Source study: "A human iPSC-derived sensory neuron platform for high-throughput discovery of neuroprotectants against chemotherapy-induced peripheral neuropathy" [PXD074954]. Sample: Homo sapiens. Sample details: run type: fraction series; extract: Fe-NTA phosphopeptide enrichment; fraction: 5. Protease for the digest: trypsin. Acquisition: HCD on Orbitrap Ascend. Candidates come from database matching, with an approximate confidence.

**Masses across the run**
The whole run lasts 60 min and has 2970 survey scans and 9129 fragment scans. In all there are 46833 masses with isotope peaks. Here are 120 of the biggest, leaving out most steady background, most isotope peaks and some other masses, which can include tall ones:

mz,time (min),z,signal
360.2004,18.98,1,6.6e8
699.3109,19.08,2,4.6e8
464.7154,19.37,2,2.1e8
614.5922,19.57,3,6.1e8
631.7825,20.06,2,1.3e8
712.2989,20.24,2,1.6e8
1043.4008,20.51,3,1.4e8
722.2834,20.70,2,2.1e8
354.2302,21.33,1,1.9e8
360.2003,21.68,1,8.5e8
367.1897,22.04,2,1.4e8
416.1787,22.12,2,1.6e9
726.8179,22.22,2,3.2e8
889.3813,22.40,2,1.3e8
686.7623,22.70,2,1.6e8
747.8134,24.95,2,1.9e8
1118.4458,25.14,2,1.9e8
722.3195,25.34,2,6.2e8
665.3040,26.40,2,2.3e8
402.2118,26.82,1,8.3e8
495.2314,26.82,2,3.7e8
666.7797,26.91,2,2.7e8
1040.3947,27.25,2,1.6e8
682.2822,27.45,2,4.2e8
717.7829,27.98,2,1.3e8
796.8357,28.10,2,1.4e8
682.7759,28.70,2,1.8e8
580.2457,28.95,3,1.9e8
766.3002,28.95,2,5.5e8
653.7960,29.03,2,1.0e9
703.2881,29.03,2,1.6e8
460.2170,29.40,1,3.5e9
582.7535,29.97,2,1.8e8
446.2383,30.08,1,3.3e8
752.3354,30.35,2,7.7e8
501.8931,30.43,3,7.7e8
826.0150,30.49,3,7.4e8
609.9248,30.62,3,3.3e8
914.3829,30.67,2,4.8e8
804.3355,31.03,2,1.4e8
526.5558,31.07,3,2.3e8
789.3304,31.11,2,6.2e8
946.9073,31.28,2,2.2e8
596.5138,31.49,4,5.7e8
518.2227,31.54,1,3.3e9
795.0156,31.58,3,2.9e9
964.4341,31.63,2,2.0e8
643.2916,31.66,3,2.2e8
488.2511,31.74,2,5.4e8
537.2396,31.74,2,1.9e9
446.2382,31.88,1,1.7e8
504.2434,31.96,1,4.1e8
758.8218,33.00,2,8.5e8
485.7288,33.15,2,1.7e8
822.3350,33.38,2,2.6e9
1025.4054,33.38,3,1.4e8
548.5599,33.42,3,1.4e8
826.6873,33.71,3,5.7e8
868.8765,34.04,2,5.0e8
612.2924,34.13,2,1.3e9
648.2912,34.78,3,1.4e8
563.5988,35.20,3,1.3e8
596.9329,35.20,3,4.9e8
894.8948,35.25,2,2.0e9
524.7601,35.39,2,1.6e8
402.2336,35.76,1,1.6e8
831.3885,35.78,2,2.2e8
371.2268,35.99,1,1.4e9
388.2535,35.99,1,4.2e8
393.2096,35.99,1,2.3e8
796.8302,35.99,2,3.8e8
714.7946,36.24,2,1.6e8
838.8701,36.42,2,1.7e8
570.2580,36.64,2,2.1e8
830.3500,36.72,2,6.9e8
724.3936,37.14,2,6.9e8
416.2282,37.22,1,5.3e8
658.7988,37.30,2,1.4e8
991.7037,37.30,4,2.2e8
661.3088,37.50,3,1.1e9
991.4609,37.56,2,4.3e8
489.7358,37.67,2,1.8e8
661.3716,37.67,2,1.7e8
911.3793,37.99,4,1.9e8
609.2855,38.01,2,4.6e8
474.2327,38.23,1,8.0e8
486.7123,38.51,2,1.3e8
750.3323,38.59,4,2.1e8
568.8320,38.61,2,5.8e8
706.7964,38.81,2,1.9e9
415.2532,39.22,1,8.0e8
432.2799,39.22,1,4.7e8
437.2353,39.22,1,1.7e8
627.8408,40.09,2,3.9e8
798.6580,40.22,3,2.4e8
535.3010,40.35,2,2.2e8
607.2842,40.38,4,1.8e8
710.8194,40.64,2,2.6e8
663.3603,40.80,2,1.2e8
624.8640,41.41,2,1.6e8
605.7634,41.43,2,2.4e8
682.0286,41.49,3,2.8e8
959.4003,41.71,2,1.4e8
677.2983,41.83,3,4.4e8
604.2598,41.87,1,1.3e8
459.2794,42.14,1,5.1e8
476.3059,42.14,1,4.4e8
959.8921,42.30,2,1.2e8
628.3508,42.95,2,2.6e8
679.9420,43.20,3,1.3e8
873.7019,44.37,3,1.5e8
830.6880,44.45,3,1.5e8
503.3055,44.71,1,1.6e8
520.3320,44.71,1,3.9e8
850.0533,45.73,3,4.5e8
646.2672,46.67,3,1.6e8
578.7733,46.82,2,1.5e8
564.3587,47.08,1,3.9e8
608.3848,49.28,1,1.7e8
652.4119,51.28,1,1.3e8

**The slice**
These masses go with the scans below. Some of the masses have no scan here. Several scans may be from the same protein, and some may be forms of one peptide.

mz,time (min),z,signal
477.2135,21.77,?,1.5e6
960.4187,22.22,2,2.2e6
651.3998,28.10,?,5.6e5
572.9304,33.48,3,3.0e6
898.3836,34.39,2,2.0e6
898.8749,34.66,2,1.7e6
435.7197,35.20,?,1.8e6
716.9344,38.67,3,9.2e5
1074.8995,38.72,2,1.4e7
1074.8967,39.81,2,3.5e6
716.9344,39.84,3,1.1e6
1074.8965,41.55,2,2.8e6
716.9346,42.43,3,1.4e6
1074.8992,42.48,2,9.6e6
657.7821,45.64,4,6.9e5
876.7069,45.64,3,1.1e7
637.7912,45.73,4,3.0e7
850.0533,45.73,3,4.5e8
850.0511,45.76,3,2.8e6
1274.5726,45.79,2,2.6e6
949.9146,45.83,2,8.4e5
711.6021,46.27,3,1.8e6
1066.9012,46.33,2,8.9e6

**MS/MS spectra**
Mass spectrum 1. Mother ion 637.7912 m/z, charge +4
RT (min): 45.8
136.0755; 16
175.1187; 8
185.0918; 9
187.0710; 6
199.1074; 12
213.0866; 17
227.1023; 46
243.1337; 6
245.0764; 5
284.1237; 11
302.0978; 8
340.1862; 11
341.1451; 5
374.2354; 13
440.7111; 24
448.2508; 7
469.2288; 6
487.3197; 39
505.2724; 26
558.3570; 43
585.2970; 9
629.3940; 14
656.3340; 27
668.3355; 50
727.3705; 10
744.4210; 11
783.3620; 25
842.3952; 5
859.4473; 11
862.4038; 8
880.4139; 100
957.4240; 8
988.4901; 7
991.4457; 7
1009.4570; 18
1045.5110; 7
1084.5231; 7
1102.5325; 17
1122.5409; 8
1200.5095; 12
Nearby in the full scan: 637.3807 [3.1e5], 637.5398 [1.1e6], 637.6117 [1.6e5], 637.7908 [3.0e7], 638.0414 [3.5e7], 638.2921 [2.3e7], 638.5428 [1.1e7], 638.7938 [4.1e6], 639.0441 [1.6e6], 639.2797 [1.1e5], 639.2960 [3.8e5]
Rank 1: [TMTpro]-S[Phospho]LAADDEGGPELEPDYGTATR (99%)
From: Splicing regulator ARVCF (ARVCF, O00192)
Matched peaks: 880.4139 y(8), 668.3355 y(6), 227.1023 internal PE, 558.3570 b(3)-H3PO4, 487.3197 b(2)-H3PO4, 656.3340 b(3), 505.2724 y(5), 783.3620 y(7), 440.7111 y(8)++, 1009.4570 y(9), 1102.5325 b(9)-H3PO4, 213.0866 internal PD, 136.0755 Imm-Y, 629.3940 b(4)-H3PO4, 199.1074 internal PE-CO, 1200.5095 b(9), 284.1237 internal GPE, 859.4473 b(6)-H3PO4, 340.1862 internal PEL, 744.4210 b(5)-H3PO4, 727.3705 b(4), 585.2970 b(2), 185.0918 internal PD-CO, 862.4038 y(8)-H2O, 957.4240 b(6), 1122.5409 y(10), 175.1187 y(1), 302.0978 internal ADD, 1045.5110 b(8)-H3PO4, 448.2508 y(4), 988.4901 b(7)-H3PO4, 991.4457 y(9)-H2O, 469.2288 internal PELE, 243.1337 internal EL, 187.0710 internal AD, 245.0764 internal DE, 842.3952 b(5), 341.1451 internal EGGP

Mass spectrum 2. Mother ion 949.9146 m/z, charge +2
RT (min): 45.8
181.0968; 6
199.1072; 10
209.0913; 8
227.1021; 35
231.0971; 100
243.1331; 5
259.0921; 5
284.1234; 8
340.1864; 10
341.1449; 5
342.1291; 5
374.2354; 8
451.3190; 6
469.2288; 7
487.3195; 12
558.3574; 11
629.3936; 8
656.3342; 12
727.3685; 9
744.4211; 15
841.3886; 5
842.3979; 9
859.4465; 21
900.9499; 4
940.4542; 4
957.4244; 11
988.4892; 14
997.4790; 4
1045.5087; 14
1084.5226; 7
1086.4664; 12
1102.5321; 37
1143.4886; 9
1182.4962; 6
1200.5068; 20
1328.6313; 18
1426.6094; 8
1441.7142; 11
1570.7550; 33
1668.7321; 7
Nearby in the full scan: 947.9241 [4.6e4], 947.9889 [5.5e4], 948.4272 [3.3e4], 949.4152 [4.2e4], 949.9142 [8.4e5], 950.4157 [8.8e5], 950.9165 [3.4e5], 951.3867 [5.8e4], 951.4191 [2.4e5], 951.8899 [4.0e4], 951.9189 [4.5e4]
Against scan 1, this peptide measures about 649.32 Da lighter. Recurring here: scan 1's b(3), b(4), b(5), b(6) and b(9). Moved by the same mass: that scan's y(8) to 231.0971 (y(2) here).
Rank 1: [TMTpro]-S[Phospho]LAADDEGGPELEPD (99%)
From: Splicing regulator ARVCF (ARVCF, O00192)
Matched peaks: 231.0971 y(2), 1102.5321 b(9)-H3PO4, 227.1021 internal PE, 1570.7550 b(13)-H3PO4, 859.4465 b(6)-H3PO4, 1200.5068 b(9), 1328.6313 b(11)-H3PO4, 744.4211 b(5)-H3PO4, 988.4892 b(7)-H3PO4, 1045.5087 b(8)-H3PO4, 656.3342 b(3), 487.3195 b(2)-H3PO4, 1086.4664 b(7), 957.4244 b(6), 1441.7142 b(12)-H3PO4, 558.3574 b(3)-H3PO4, 340.1864 internal PEL, 199.1072 internal PE-CO, 842.3979 b(5), 727.3685 b(4), 1143.4886 b(8), 209.0913 internal PE-H2O, 629.3936 b(4)-H3PO4, 1426.6094 b(11), 284.1234 internal GPE, 469.2288 internal PELE, 1668.7321 b(13), 1182.4962 b(9)-H2O, 342.1291 y(3)-H2O, 341.1449 internal EGGP, 243.1331 internal EL

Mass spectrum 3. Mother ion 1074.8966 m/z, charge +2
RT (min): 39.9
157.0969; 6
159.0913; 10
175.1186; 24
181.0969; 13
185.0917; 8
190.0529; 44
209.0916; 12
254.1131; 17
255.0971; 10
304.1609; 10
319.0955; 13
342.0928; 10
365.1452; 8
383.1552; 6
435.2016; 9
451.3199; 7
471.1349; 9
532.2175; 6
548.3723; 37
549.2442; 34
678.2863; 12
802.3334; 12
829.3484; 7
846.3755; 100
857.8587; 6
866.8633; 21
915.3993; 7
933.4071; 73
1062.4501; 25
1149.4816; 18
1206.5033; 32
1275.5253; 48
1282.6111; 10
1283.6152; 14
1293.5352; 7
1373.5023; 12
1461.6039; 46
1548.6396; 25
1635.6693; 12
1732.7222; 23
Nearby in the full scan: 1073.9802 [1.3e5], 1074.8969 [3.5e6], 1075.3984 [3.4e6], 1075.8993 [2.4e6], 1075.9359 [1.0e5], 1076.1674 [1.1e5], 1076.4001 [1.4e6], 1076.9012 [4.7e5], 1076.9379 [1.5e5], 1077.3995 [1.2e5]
Rank 1: [Acetyl]-M[Oxidation]EPSSWS[Phospho]GSESPAENMER (98%)
From: Transcriptional enhancer factor TEF-1 (TEAD1, P28347)
Matched peaks: 846.3755 y(7), 933.4071 y(8), 1275.5253 y(12)-H3PO4, 1461.6039 y(13)-H3PO4, 190.0529 b(1), 549.2442 y(4), 1206.5033 y(11), 1548.6396 y(14)-H3PO4, 1062.4501 y(9), 175.1186 y(1), 1732.7222 y(16)-H3PO4, 866.8633 y(16)-H3PO4++, 1149.4816 y(10), 319.0955 b(2), 1635.6693 y(15)-H3PO4, 678.2863 y(5), 1373.5023 y(12), 304.1609 y(2), 255.0971 b(2)-CH4SO, 159.0913 Imm-W, 435.2016 y(3), 185.0917 internal PS, 829.3484 y(7)-NH3, 915.3993 y(8)-H2O, 532.2175 y(4)-NH3, 157.0969 internal PS-CO

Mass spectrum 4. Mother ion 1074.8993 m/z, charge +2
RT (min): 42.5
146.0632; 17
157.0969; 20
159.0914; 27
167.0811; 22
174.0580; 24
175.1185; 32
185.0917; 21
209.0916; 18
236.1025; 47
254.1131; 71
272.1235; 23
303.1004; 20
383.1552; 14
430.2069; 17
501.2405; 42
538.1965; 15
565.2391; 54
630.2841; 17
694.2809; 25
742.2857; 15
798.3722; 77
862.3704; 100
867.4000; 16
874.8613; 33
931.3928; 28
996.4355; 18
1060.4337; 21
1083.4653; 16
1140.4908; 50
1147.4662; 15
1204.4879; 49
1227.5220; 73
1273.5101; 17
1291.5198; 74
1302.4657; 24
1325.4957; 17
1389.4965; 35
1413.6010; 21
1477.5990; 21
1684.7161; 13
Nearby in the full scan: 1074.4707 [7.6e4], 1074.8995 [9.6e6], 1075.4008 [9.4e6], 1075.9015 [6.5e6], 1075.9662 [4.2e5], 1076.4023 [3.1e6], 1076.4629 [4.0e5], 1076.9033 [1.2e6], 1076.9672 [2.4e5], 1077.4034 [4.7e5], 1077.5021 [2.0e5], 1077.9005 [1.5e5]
Rank 1: [Acetyl]-MEPSSWSGSES[Phospho]PAENM[Oxidation]ER (99%)
From: Transcriptional enhancer factor TEF-1 (TEAD1, P28347)
Matched peaks: 862.3704 y(7), 798.3722 y(7)-CH4SO, 1291.5198 y(12)-H3PO4, 254.1131 internal PSS-H2O, 565.2391 y(4), 1204.4879 y(11)-H3PO4, 501.2405 y(4)-CH4SO, 1389.4965 y(12), 874.8613 y(16)-H3PO4++, 175.1185 y(1), 931.3928 y(8)-H3PO4, 159.0914 Imm-W, 694.2809 y(5), 1302.4657 y(11), 174.0580 b(1), 272.1235 internal PSS, 167.0811 internal PS-H2O, 1060.4337 y(9)-H3PO4, 185.0917 internal PS, 1477.5990 y(13)-H3PO4, 303.1004 b(2), 157.0969 internal PS-CO, 1325.4957 y(12)-CH4SO, 146.0632 a(1), 630.2841 y(5)-CH4SO, 1147.4662 y(10)-H3PO4, 742.2857 b(6)-H2O

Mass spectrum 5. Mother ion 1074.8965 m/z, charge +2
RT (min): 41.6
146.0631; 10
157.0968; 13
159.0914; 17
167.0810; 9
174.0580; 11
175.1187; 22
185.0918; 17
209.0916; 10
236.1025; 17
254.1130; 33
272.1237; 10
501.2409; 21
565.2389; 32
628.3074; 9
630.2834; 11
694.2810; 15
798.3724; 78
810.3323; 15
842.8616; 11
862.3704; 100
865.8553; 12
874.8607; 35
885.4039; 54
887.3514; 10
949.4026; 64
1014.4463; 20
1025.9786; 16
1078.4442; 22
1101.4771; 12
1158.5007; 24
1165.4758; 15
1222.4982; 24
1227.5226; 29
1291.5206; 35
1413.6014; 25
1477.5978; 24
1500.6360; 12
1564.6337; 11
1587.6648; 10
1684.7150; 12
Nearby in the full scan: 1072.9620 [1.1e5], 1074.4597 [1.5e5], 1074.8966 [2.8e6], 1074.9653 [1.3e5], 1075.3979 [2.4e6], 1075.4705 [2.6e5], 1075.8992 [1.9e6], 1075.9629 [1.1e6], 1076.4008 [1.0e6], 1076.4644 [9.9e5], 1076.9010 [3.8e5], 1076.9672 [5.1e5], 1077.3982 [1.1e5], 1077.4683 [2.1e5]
The same precursor as scan 4. A modification may sit on another residue here, which would move the fragments between the two sites. The peaks in common include that scan's b(1), y(1), y(4), y(5) and y(7).
Rank 1: [Acetyl]-MEPSSWS[Phospho]GSESPAENM[Oxidation]ER (98%)
From: Transcriptional enhancer factor TEF-1 (TEAD1, P28347)
Matched peaks: 862.3704 y(7), 798.3724 y(7)-CH4SO, 949.4026 y(8), 885.4039 y(8)-CH4SO, 874.8607 y(16)-H3PO4++, 1291.5206 y(12)-H3PO4, 254.1130 internal PSS-H2O, 565.2389 y(4), 1158.5007 y(11)-CH4SO, 1477.5978 y(13)-H3PO4, 1222.4982 y(11), 175.1187 y(1), 1078.4442 y(9), 501.2409 y(4)-CH4SO, 1014.4463 y(9)-CH4SO, 185.0918 internal PS, 159.0914 Imm-W, 1165.4758 y(10), 694.2810 y(5), 157.0968 internal PS-CO, 1101.4771 y(10)-CH4SO, 630.2834 y(5)-CH4SO, 174.0580 b(1), 1564.6337 y(14)-H3PO4, 146.0631 a(1), 272.1237 internal PSS, 167.0810 internal PS-H2O

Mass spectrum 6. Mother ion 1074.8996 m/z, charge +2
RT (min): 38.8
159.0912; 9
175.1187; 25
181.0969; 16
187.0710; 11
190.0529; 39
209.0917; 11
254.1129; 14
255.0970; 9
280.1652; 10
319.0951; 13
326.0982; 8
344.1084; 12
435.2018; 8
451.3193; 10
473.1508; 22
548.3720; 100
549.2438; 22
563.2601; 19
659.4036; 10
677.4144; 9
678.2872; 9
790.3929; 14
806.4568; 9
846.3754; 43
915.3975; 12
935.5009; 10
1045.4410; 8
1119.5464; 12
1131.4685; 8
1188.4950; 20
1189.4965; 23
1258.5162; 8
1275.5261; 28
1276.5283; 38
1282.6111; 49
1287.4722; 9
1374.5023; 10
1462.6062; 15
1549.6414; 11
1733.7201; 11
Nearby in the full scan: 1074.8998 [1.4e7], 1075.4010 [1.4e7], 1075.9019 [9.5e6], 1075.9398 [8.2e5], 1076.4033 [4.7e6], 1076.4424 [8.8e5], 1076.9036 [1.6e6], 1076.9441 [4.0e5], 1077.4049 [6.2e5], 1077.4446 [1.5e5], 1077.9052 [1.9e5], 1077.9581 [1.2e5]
Same precursor as scan 3. A modification may sit on another residue here, which would move the fragments between the two sites. The peaks in common include that scan's b(1), b(2), y(1), y(3), y(4), y(5) and y(7).
Rank 1: [Acetyl]-M[Oxidation]EPSSWSGSES[Phospho]PAENMER (95%)
From: Transcriptional enhancer factor TEF-1 (TEAD1, P28347)
Matched peaks: 846.3754 y(7), 190.0529 b(1), 1276.5283 y(12)-H3PO4 iso1, 1275.5261 y(12)-H3PO4, 175.1187 y(1), 1189.4965 y(11)-H3PO4 iso1, 549.2438 y(4), 1188.4950 y(11)-H3PO4, 319.0951 b(2), 915.3975 y(8)-H3PO4, 255.0970 b(2)-CH4SO, 678.2872 y(5), 159.0912 Imm-W, 435.2018 y(3), 1131.4685 y(10)-H3PO4

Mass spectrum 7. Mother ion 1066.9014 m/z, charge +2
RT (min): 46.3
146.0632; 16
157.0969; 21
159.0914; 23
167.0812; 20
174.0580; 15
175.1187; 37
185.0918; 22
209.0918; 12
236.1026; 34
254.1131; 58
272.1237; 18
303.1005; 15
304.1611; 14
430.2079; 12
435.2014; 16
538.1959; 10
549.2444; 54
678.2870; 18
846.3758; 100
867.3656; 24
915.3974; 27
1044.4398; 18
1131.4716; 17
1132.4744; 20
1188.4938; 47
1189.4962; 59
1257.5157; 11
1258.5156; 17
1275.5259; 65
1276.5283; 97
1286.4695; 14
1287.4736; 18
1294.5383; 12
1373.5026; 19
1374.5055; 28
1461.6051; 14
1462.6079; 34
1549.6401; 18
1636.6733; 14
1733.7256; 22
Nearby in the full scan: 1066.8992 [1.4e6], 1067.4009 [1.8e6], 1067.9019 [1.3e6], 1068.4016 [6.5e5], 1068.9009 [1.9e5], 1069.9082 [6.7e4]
Against scan 5, the neutral mass is about 15.99 Da lighter. Shared peaks include that scan's b(1) and y(1). Moved by the same mass: that scan's y(4) to 549.2444, y(5) to 678.2870, y(7) to 846.3758.
Rank 1: [Acetyl]-MEPSSWSGSES[Phospho]PAENMER (99%)
From: Transcriptional enhancer factor TEF-1 (TEAD1, P28347)
Matched peaks: 846.3758 y(7), 1276.5283 y(12)-H3PO4 iso1, 1275.5259 y(12)-H3PO4, 1189.4962 y(11)-H3PO4 iso1, 254.1131 internal PSS-H2O, 549.2444 y(4), 1188.4938 y(11)-H3PO4, 175.1187 y(1), 1374.5055 y(12) iso1, 915.3974 y(8)-H3PO4, 159.0914 Imm-W, 185.0918 internal PS, 157.0969 internal PS-CO, 1132.4744 y(10)-H3PO4 iso1, 167.0812 internal PS-H2O, 1373.5026 y(12), 1044.4398 y(9)-H3PO4, 678.2870 y(5), 272.1237 internal PSS, 1287.4736 y(11) iso1, 1131.4716 y(10)-H3PO4, 146.0632 a(1), 435.2014 y(3), 174.0580 b(1), 303.1005 b(2), 304.1611 y(2), 1461.6051 y(13)-H3PO4, 1286.4695 y(11)

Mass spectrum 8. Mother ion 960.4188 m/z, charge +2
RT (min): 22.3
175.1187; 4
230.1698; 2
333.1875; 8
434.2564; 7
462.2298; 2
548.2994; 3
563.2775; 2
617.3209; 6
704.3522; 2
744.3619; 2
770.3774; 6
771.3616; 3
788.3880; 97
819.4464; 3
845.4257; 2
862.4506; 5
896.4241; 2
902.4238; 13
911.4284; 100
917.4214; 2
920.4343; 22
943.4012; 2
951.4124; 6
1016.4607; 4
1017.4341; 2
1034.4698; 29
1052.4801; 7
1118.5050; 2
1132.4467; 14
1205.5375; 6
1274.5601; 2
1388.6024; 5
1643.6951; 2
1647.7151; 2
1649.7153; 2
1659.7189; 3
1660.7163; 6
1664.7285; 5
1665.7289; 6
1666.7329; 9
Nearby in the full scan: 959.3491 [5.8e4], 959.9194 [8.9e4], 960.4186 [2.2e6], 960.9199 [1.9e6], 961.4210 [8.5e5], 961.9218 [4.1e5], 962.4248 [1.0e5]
Rank 1: [TMTpro]-ENS[Phospho]SSQDPQTEGTR (98%)
From: Poliovirus receptor (PVR, P15151)
Matched peaks: 911.4284 precursor-H3PO4++, 788.3880 y(7), 1034.4698 b(7)-H3PO4, 1132.4467 b(7), 333.1875 y(3), 434.2564 b(1), 617.3209 b(3)-H3PO4, 1205.5375 y(11), 951.4124 precursor-H2O++, 770.3774 y(7)-H2O, 1388.6024 y(13)-H3PO4, 175.1187 y(1), 548.2994 b(2), 771.3616 y(7)-NH3, 1274.5601 y(12)-H3PO4, 1118.5050 y(10), 563.2775 y(5), 704.3522 b(4)-H3PO4, 462.2298 y(4)

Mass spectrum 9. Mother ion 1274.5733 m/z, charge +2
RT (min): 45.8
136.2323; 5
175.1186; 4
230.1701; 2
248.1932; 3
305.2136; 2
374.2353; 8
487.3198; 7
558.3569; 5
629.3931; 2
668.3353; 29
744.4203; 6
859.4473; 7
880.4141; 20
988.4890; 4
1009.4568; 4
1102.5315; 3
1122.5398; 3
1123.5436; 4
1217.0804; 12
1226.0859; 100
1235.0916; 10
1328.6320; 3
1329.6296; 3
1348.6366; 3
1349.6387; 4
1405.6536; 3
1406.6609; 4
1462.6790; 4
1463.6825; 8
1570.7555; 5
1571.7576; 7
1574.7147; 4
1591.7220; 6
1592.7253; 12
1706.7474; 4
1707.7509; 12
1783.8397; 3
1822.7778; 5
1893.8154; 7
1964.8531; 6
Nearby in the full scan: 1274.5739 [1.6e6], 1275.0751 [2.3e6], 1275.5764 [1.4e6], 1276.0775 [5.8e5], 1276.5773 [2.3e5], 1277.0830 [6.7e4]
The same neutral mass as scan 1, at another charge and at about the same time. The peaks in common include scan 1's y(1), y(6), y(8), y(9) and y(10).
Rank 1: [TMTpro]-S[Phospho]LAADDEGGPELEPDYGTATR (99%)
From: Splicing regulator ARVCF (ARVCF, O00192)
Matched peaks: 668.3353 y(6), 880.4141 y(8), 859.4473 b(6)-H3PO4, 1571.7576 b(13)-H3PO4 iso1, 487.3198 b(2)-H3PO4, 744.4203 b(5)-H3PO4, 1591.7220 y(15), 558.3569 b(3)-H3PO4, 1570.7555 b(13)-H3PO4, 1462.6790 y(14), 1349.6387 y(12) iso1, 175.1186 y(1), 1406.6609 y(13) iso1, 1706.7474 y(16), 1123.5436 y(10) iso1, 1009.4568 y(9), 988.4890 b(7)-H3PO4, 1122.5398 y(10), 1348.6366 y(12), 1102.5315 b(9)-H3PO4, 1329.6296 b(11)-H3PO4 iso1, 1328.6320 b(11)-H3PO4, 1405.6536 y(13), 305.2136 intact tag, 629.3931 b(4)-H3PO4

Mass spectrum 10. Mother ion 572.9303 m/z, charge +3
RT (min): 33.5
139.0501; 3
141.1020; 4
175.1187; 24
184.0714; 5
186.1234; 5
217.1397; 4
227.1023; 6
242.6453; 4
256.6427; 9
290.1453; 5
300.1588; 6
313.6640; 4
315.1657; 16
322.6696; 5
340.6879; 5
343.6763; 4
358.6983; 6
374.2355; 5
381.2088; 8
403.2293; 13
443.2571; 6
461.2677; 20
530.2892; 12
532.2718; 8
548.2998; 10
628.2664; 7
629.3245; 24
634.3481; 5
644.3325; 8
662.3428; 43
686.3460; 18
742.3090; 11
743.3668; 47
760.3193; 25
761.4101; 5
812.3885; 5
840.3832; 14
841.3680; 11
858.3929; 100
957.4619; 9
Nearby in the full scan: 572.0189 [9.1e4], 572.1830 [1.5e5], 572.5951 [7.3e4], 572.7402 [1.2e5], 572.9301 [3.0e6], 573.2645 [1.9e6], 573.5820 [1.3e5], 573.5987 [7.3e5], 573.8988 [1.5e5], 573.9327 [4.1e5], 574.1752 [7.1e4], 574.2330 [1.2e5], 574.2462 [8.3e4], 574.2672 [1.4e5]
Rank 1: [TMTpro]-S[Phospho]SSNVN[Deamidated]GGPELDR (90%)
From: Serine/threonine-protein kinase DCLK2 (DCLK2, Q8N568)
Matched peaks: 858.3929 y(8), 743.3668 y(7), 662.3428 b(4)-H3PO4, 760.3193 b(4), 629.3245 y(5), 175.1187 y(1), 461.2677 b(2)-H3PO4, 686.3460 y(6), 315.1657 y(5)++, 840.3832 y(8)-H2O, 403.2293 y(3), 742.3090 b(4)-H2O, 841.3680 b(5)-H2O, 548.2998 b(3)-H3PO4, 957.4619 y(9), 532.2718 y(4), 628.2664 b(3)-H2O, 227.1023 internal PE, 290.1453 y(2), 761.4101 b(5)-H3PO4, 343.6763 y(6)++

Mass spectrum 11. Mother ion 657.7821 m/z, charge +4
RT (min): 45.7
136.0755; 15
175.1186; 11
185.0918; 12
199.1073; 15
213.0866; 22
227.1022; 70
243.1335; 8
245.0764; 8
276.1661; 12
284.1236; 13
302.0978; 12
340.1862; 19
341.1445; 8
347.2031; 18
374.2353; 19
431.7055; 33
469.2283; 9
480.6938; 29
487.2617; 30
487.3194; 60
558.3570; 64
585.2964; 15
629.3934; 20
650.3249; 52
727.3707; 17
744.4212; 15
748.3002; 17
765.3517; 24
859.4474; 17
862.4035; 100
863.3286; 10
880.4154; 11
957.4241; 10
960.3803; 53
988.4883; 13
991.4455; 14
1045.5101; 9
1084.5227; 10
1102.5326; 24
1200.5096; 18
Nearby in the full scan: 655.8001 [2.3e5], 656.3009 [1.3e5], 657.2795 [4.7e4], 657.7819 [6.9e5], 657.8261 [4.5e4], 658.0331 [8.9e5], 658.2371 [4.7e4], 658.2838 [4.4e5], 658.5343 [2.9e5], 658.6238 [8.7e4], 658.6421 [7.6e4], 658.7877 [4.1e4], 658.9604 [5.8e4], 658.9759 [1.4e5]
Relative to scan 1, this peptide measures about 79.96 Da heavier. Recurring here: that scan's b(2), b(4), b(6), b(9) and y(1). Moved by the same mass, divided by the ion's charge: that scan's y(6) to 748.3002, y(7) to 863.3286, y(8) to 960.3803, y(8)++ to 480.6938.
Rank 1: [TMTpro]-S[Phospho]LAADDEGGPELEPDYGT[Phospho]ATR (98%)
From: Splicing regulator ARVCF (ARVCF, O00192)
Matched peaks: 862.4035 y(8)-H3PO4, 227.1022 internal PE, 558.3570 b(3)-H3PO4, 487.3194 b(2)-H3PO4, 960.3803 y(8), 650.3249 y(6)-H3PO4, 431.7055 y(8)-H3PO4++, 487.2617 y(5)-H3PO4, 480.6938 y(8)++, 765.3517 y(7)-H3PO4, 1102.5326 b(9)-H3PO4, 213.0866 internal PD, 629.3934 b(4)-H3PO4, 340.1862 internal PEL, 1200.5096 b(9), 347.2031 y(3), 748.3002 y(6), 727.3707 b(4), 859.4474 b(6)-H3PO4, 744.4212 b(5)-H3PO4, 585.2964 b(2), 136.0755 Imm-Y, 199.1073 internal PE-CO, 991.4455 y(9)-H3PO4, 284.1236 internal GPE, 988.4883 b(7)-H3PO4, 276.1661 y(2), 185.0918 internal PD-CO, 302.0978 internal ADD, 175.1186 y(1), 863.3286 y(7), 957.4241 b(6), 469.2283 internal PELE, 1045.5101 b(8)-H3PO4, 243.1335 internal EL, 341.1445 internal EGGP, 245.0764 internal DE

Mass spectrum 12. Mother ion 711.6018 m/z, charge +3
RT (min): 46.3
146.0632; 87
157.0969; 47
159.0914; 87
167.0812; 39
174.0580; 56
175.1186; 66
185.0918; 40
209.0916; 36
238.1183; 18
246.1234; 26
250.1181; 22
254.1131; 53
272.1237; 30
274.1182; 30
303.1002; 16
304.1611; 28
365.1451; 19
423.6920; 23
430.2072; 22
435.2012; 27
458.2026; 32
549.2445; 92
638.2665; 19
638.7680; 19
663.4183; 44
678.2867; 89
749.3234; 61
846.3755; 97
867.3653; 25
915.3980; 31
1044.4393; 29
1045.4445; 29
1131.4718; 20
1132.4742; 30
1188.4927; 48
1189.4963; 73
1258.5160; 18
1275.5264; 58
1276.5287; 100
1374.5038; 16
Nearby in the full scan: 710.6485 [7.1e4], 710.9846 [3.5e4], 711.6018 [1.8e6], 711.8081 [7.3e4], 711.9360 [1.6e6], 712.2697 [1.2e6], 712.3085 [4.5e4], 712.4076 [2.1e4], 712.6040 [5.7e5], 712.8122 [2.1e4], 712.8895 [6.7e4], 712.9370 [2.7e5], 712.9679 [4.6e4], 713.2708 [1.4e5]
Same neutral mass as scan 7, at another charge and at about the same time. Shared peaks include scan 7's b(1), b(2), y(1), y(2), y(3), y(4), y(5) and y(7).
Rank 1: [Acetyl]-MEPSSWSGSES[Phospho]PAENMER (98%)
From: Transcriptional enhancer factor TEF-1 (TEAD1, P28347)
Matched peaks: 846.3755 y(7), 549.2445 y(4), 678.2867 y(5), 159.0914 Imm-W, 146.0632 a(1), 175.1186 y(1), 749.3234 y(6), 1275.5264 y(12)-H3PO4, 174.0580 b(1), 254.1131 internal PSS-H2O, 1188.4927 y(11)-H3PO4, 157.0969 internal PS-CO, 185.0918 internal PS, 167.0812 internal PS-H2O, 458.2026 y(8)-H3PO4++, 915.3980 y(8)-H3PO4, 272.1237 internal PSS, 274.1182 internal SW, 1045.4445 y(9)-H3PO4 iso1, 1044.4393 y(9)-H3PO4, 304.1611 y(2), 435.2012 y(3), 246.1234 internal SW-CO, 423.6920 y(7)++, 1131.4718 y(10)-H3PO4, 638.7680 y(12)-H3PO4++ iso1, 638.2665 y(12)-H3PO4++, 303.1002 b(2)

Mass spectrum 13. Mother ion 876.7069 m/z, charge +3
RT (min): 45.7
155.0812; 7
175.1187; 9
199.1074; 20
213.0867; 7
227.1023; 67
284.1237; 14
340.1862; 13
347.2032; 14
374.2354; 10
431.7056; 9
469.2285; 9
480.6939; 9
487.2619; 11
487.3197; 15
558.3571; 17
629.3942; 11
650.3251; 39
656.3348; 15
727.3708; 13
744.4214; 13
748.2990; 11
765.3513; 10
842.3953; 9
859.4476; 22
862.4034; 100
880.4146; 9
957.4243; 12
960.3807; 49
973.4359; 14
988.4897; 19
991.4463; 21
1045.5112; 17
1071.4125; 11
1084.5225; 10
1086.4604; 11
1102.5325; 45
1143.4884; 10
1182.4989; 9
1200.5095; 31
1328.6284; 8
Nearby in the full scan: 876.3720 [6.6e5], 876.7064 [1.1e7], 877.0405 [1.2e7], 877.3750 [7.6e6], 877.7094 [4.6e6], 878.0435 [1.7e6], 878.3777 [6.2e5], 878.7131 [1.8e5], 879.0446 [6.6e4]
Same neutral mass as scan 11, in a different charge state and at about the same time. Recurring here: scan 11's b(4), b(6), b(9), y(1), y(3), y(6), y(8) and y(8)++.
Rank 1: [TMTpro]-S[Phospho]LAADDEGGPELEPDYGT[Phospho]ATR (95%)
From: Splicing regulator ARVCF (ARVCF, O00192)
Matched peaks: 862.4034 y(8)-H3PO4, 227.1023 internal PE, 960.3807 y(8), 1102.5325 b(9)-H3PO4, 650.3251 y(6)-H3PO4, 1200.5095 b(9), 859.4476 b(6)-H3PO4, 991.4463 y(9)-H3PO4, 199.1074 internal PE-CO, 988.4897 b(7)-H3PO4, 1045.5112 b(8)-H3PO4, 558.3571 b(3)-H3PO4, 487.3197 b(2)-H3PO4, 656.3348 b(3), 347.2032 y(3), 284.1237 internal GPE, 340.1862 internal PEL, 727.3708 b(4), 744.4214 b(5)-H3PO4, 957.4243 b(6), 487.2619 y(5)-H3PO4, 629.3942 b(4)-H3PO4, 1086.4604 b(7), 1071.4125 y(9)-H2O, 748.2990 y(6), 765.3513 y(7)-H3PO4, 1143.4884 b(8), 431.7056 y(8)-H3PO4++, 1182.4989 b(9)-H2O, 480.6939 y(8)++, 175.1187 y(1), 469.2285 internal PELE, 842.3953 b(5), 1328.6284 b(11)-H3PO4, 155.0812 internal GP, 213.0867 internal PD

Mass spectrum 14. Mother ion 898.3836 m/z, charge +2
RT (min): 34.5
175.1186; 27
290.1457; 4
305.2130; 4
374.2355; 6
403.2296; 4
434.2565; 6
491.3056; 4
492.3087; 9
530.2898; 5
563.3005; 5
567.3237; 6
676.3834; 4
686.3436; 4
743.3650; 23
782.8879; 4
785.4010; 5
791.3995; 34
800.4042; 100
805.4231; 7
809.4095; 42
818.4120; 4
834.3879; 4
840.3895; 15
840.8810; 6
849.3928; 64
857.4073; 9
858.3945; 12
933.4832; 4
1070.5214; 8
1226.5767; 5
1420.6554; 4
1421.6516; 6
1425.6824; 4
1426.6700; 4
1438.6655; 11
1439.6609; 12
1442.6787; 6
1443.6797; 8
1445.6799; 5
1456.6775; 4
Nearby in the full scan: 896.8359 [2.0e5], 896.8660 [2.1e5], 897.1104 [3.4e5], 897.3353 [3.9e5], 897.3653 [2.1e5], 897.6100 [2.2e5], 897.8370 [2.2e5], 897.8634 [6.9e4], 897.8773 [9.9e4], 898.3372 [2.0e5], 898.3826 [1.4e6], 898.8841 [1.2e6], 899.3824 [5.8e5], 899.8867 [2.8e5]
Compared with scan 10, this peptide measures about 78.98 Da heavier. Recurring here: that scan's y(1), y(2), y(3), y(6) and y(7).
Rank 1: [TMTpro]-S[Phospho]SS[Phospho]NVNGGPELDR (65%); else [TMTpro]-S[Phospho]S[Phospho]SNVNGGPELDR (35%)
The doubt is over which residue is modified.
From: Serine/threonine-protein kinase DCLK2 (DCLK2, Q8N568)
Matched peaks (top candidate): 849.3928 precursor-H3PO4++, 175.1186 y(1), 743.3650 y(7), 840.3895 y(8)-NH3, 857.4073 y(8), 1070.5214 y(10), 1226.5767 y(12)-H3PO4, 403.2296 y(3), 305.2130 intact tag, 290.1457 y(2), 686.3436 y(6)

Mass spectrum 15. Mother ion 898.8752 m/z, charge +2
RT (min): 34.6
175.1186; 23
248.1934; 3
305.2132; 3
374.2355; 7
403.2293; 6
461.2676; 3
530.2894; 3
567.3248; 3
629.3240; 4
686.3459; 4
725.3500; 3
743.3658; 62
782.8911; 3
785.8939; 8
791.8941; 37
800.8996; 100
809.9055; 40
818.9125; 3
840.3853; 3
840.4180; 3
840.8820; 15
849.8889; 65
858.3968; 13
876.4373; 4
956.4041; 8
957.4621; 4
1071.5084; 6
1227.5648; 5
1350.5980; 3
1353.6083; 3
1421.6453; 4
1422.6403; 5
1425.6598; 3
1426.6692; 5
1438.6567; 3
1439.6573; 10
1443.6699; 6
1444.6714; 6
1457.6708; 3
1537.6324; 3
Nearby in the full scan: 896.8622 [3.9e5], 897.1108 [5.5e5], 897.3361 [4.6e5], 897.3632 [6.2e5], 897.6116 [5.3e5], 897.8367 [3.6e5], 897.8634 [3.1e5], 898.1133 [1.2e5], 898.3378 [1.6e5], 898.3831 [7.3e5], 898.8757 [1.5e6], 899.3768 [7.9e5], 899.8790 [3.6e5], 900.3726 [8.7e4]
Compared with scan 10, this peptide measures about 79.97 Da heavier. Recurring here: that scan's y(1), y(3), y(5), y(6), y(7), y(8) and y(9).
Rank 1: [TMTpro]-SS[Phospho]S[Phospho]NVN[Deamidated]GGPELDR (75%)
From: Serine/threonine-protein kinase DCLK2 (DCLK2, Q8N568), if the peptide is right
Matched peaks: 849.8889 precursor-H3PO4++, 743.3658 y(7), 175.1186 y(1), 858.3968 y(8), 956.4041 b(6)-H3PO4, 1071.5084 y(10), 403.2293 y(3), 686.3459 y(6), 957.4621 y(9), 629.3240 y(5), 305.2132 intact tag, 725.3500 y(7)-H2O, 840.3853 y(8)-H2O, 461.2676 b(2)-H3PO4

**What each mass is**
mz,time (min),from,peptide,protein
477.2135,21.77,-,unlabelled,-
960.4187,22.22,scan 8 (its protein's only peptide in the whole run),[TMTpro]-ENS[Phospho]SSQDPQTEGTR,PVR (rests on one peptide)
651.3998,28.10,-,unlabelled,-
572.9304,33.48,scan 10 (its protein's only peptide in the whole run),[TMTpro]-S[Phospho]SSNVN[Deamidated]GGPELDR,DCLK2 (rests on one peptide)
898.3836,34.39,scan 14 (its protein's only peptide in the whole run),[TMTpro]-S[Phospho]SS[Phospho]NVNGGPELDR (site uncertain),DCLK2 (rests on one peptide)
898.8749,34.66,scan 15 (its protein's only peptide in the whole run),[TMTpro]-SS[Phospho]S[Phospho]NVN[Deamidated]GGPELDR (uncertain),"DCLK2, if the peptide is right (rests on one peptide)"
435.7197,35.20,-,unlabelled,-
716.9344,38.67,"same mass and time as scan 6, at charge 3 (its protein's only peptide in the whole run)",[Acetyl]-M[Oxidation]EPSSWSGSES[Phospho]PAENMER,TEAD1 (rests on one peptide)
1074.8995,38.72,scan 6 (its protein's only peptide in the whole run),[Acetyl]-M[Oxidation]EPSSWSGSES[Phospho]PAENMER,TEAD1 (rests on one peptide)
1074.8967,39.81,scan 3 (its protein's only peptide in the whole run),[Acetyl]-M[Oxidation]EPSSWS[Phospho]GSESPAENMER,TEAD1 (rests on one peptide)
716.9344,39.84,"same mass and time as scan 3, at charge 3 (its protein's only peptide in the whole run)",[Acetyl]-M[Oxidation]EPSSWS[Phospho]GSESPAENMER,TEAD1 (rests on one peptide)
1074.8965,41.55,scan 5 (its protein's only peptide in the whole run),[Acetyl]-MEPSSWS[Phospho]GSESPAENM[Oxidation]ER,TEAD1 (rests on one peptide)
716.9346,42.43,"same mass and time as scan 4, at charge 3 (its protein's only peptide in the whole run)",[Acetyl]-MEPSSWSGSES[Phospho]PAENM[Oxidation]ER,TEAD1 (rests on one peptide)
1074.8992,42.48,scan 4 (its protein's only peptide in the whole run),[Acetyl]-MEPSSWSGSES[Phospho]PAENM[Oxidation]ER,TEAD1 (rests on one peptide)
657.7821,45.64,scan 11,[TMTpro]-S[Phospho]LAADDEGGPELEPDYGT[Phospho]ATR,ARVCF
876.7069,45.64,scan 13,[TMTpro]-S[Phospho]LAADDEGGPELEPDYGT[Phospho]ATR,ARVCF
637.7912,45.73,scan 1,[TMTpro]-S[Phospho]LAADDEGGPELEPDYGTATR,ARVCF
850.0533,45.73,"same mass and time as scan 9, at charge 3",[TMTpro]-S[Phospho]LAADDEGGPELEPDYGTATR,ARVCF
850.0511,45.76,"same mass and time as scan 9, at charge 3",[TMTpro]-S[Phospho]LAADDEGGPELEPDYGTATR,ARVCF
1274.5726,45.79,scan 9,[TMTpro]-S[Phospho]LAADDEGGPELEPDYGTATR,ARVCF
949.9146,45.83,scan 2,[TMTpro]-S[Phospho]LAADDEGGPELEPD,ARVCF
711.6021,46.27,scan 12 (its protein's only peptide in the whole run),[Acetyl]-MEPSSWSGSES[Phospho]PAENMER,TEAD1 (rests on one peptide)
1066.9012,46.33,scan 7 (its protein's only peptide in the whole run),[Acetyl]-MEPSSWSGSES[Phospho]PAENMER,TEAD1 (rests on one peptide)

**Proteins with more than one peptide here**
- Scans 1, 2, 9, 11 and 13: 2 peptides of Splicing regulator ARVCF (ARVCF, O00192). These scans cover residues 267-287 of its 962 residues.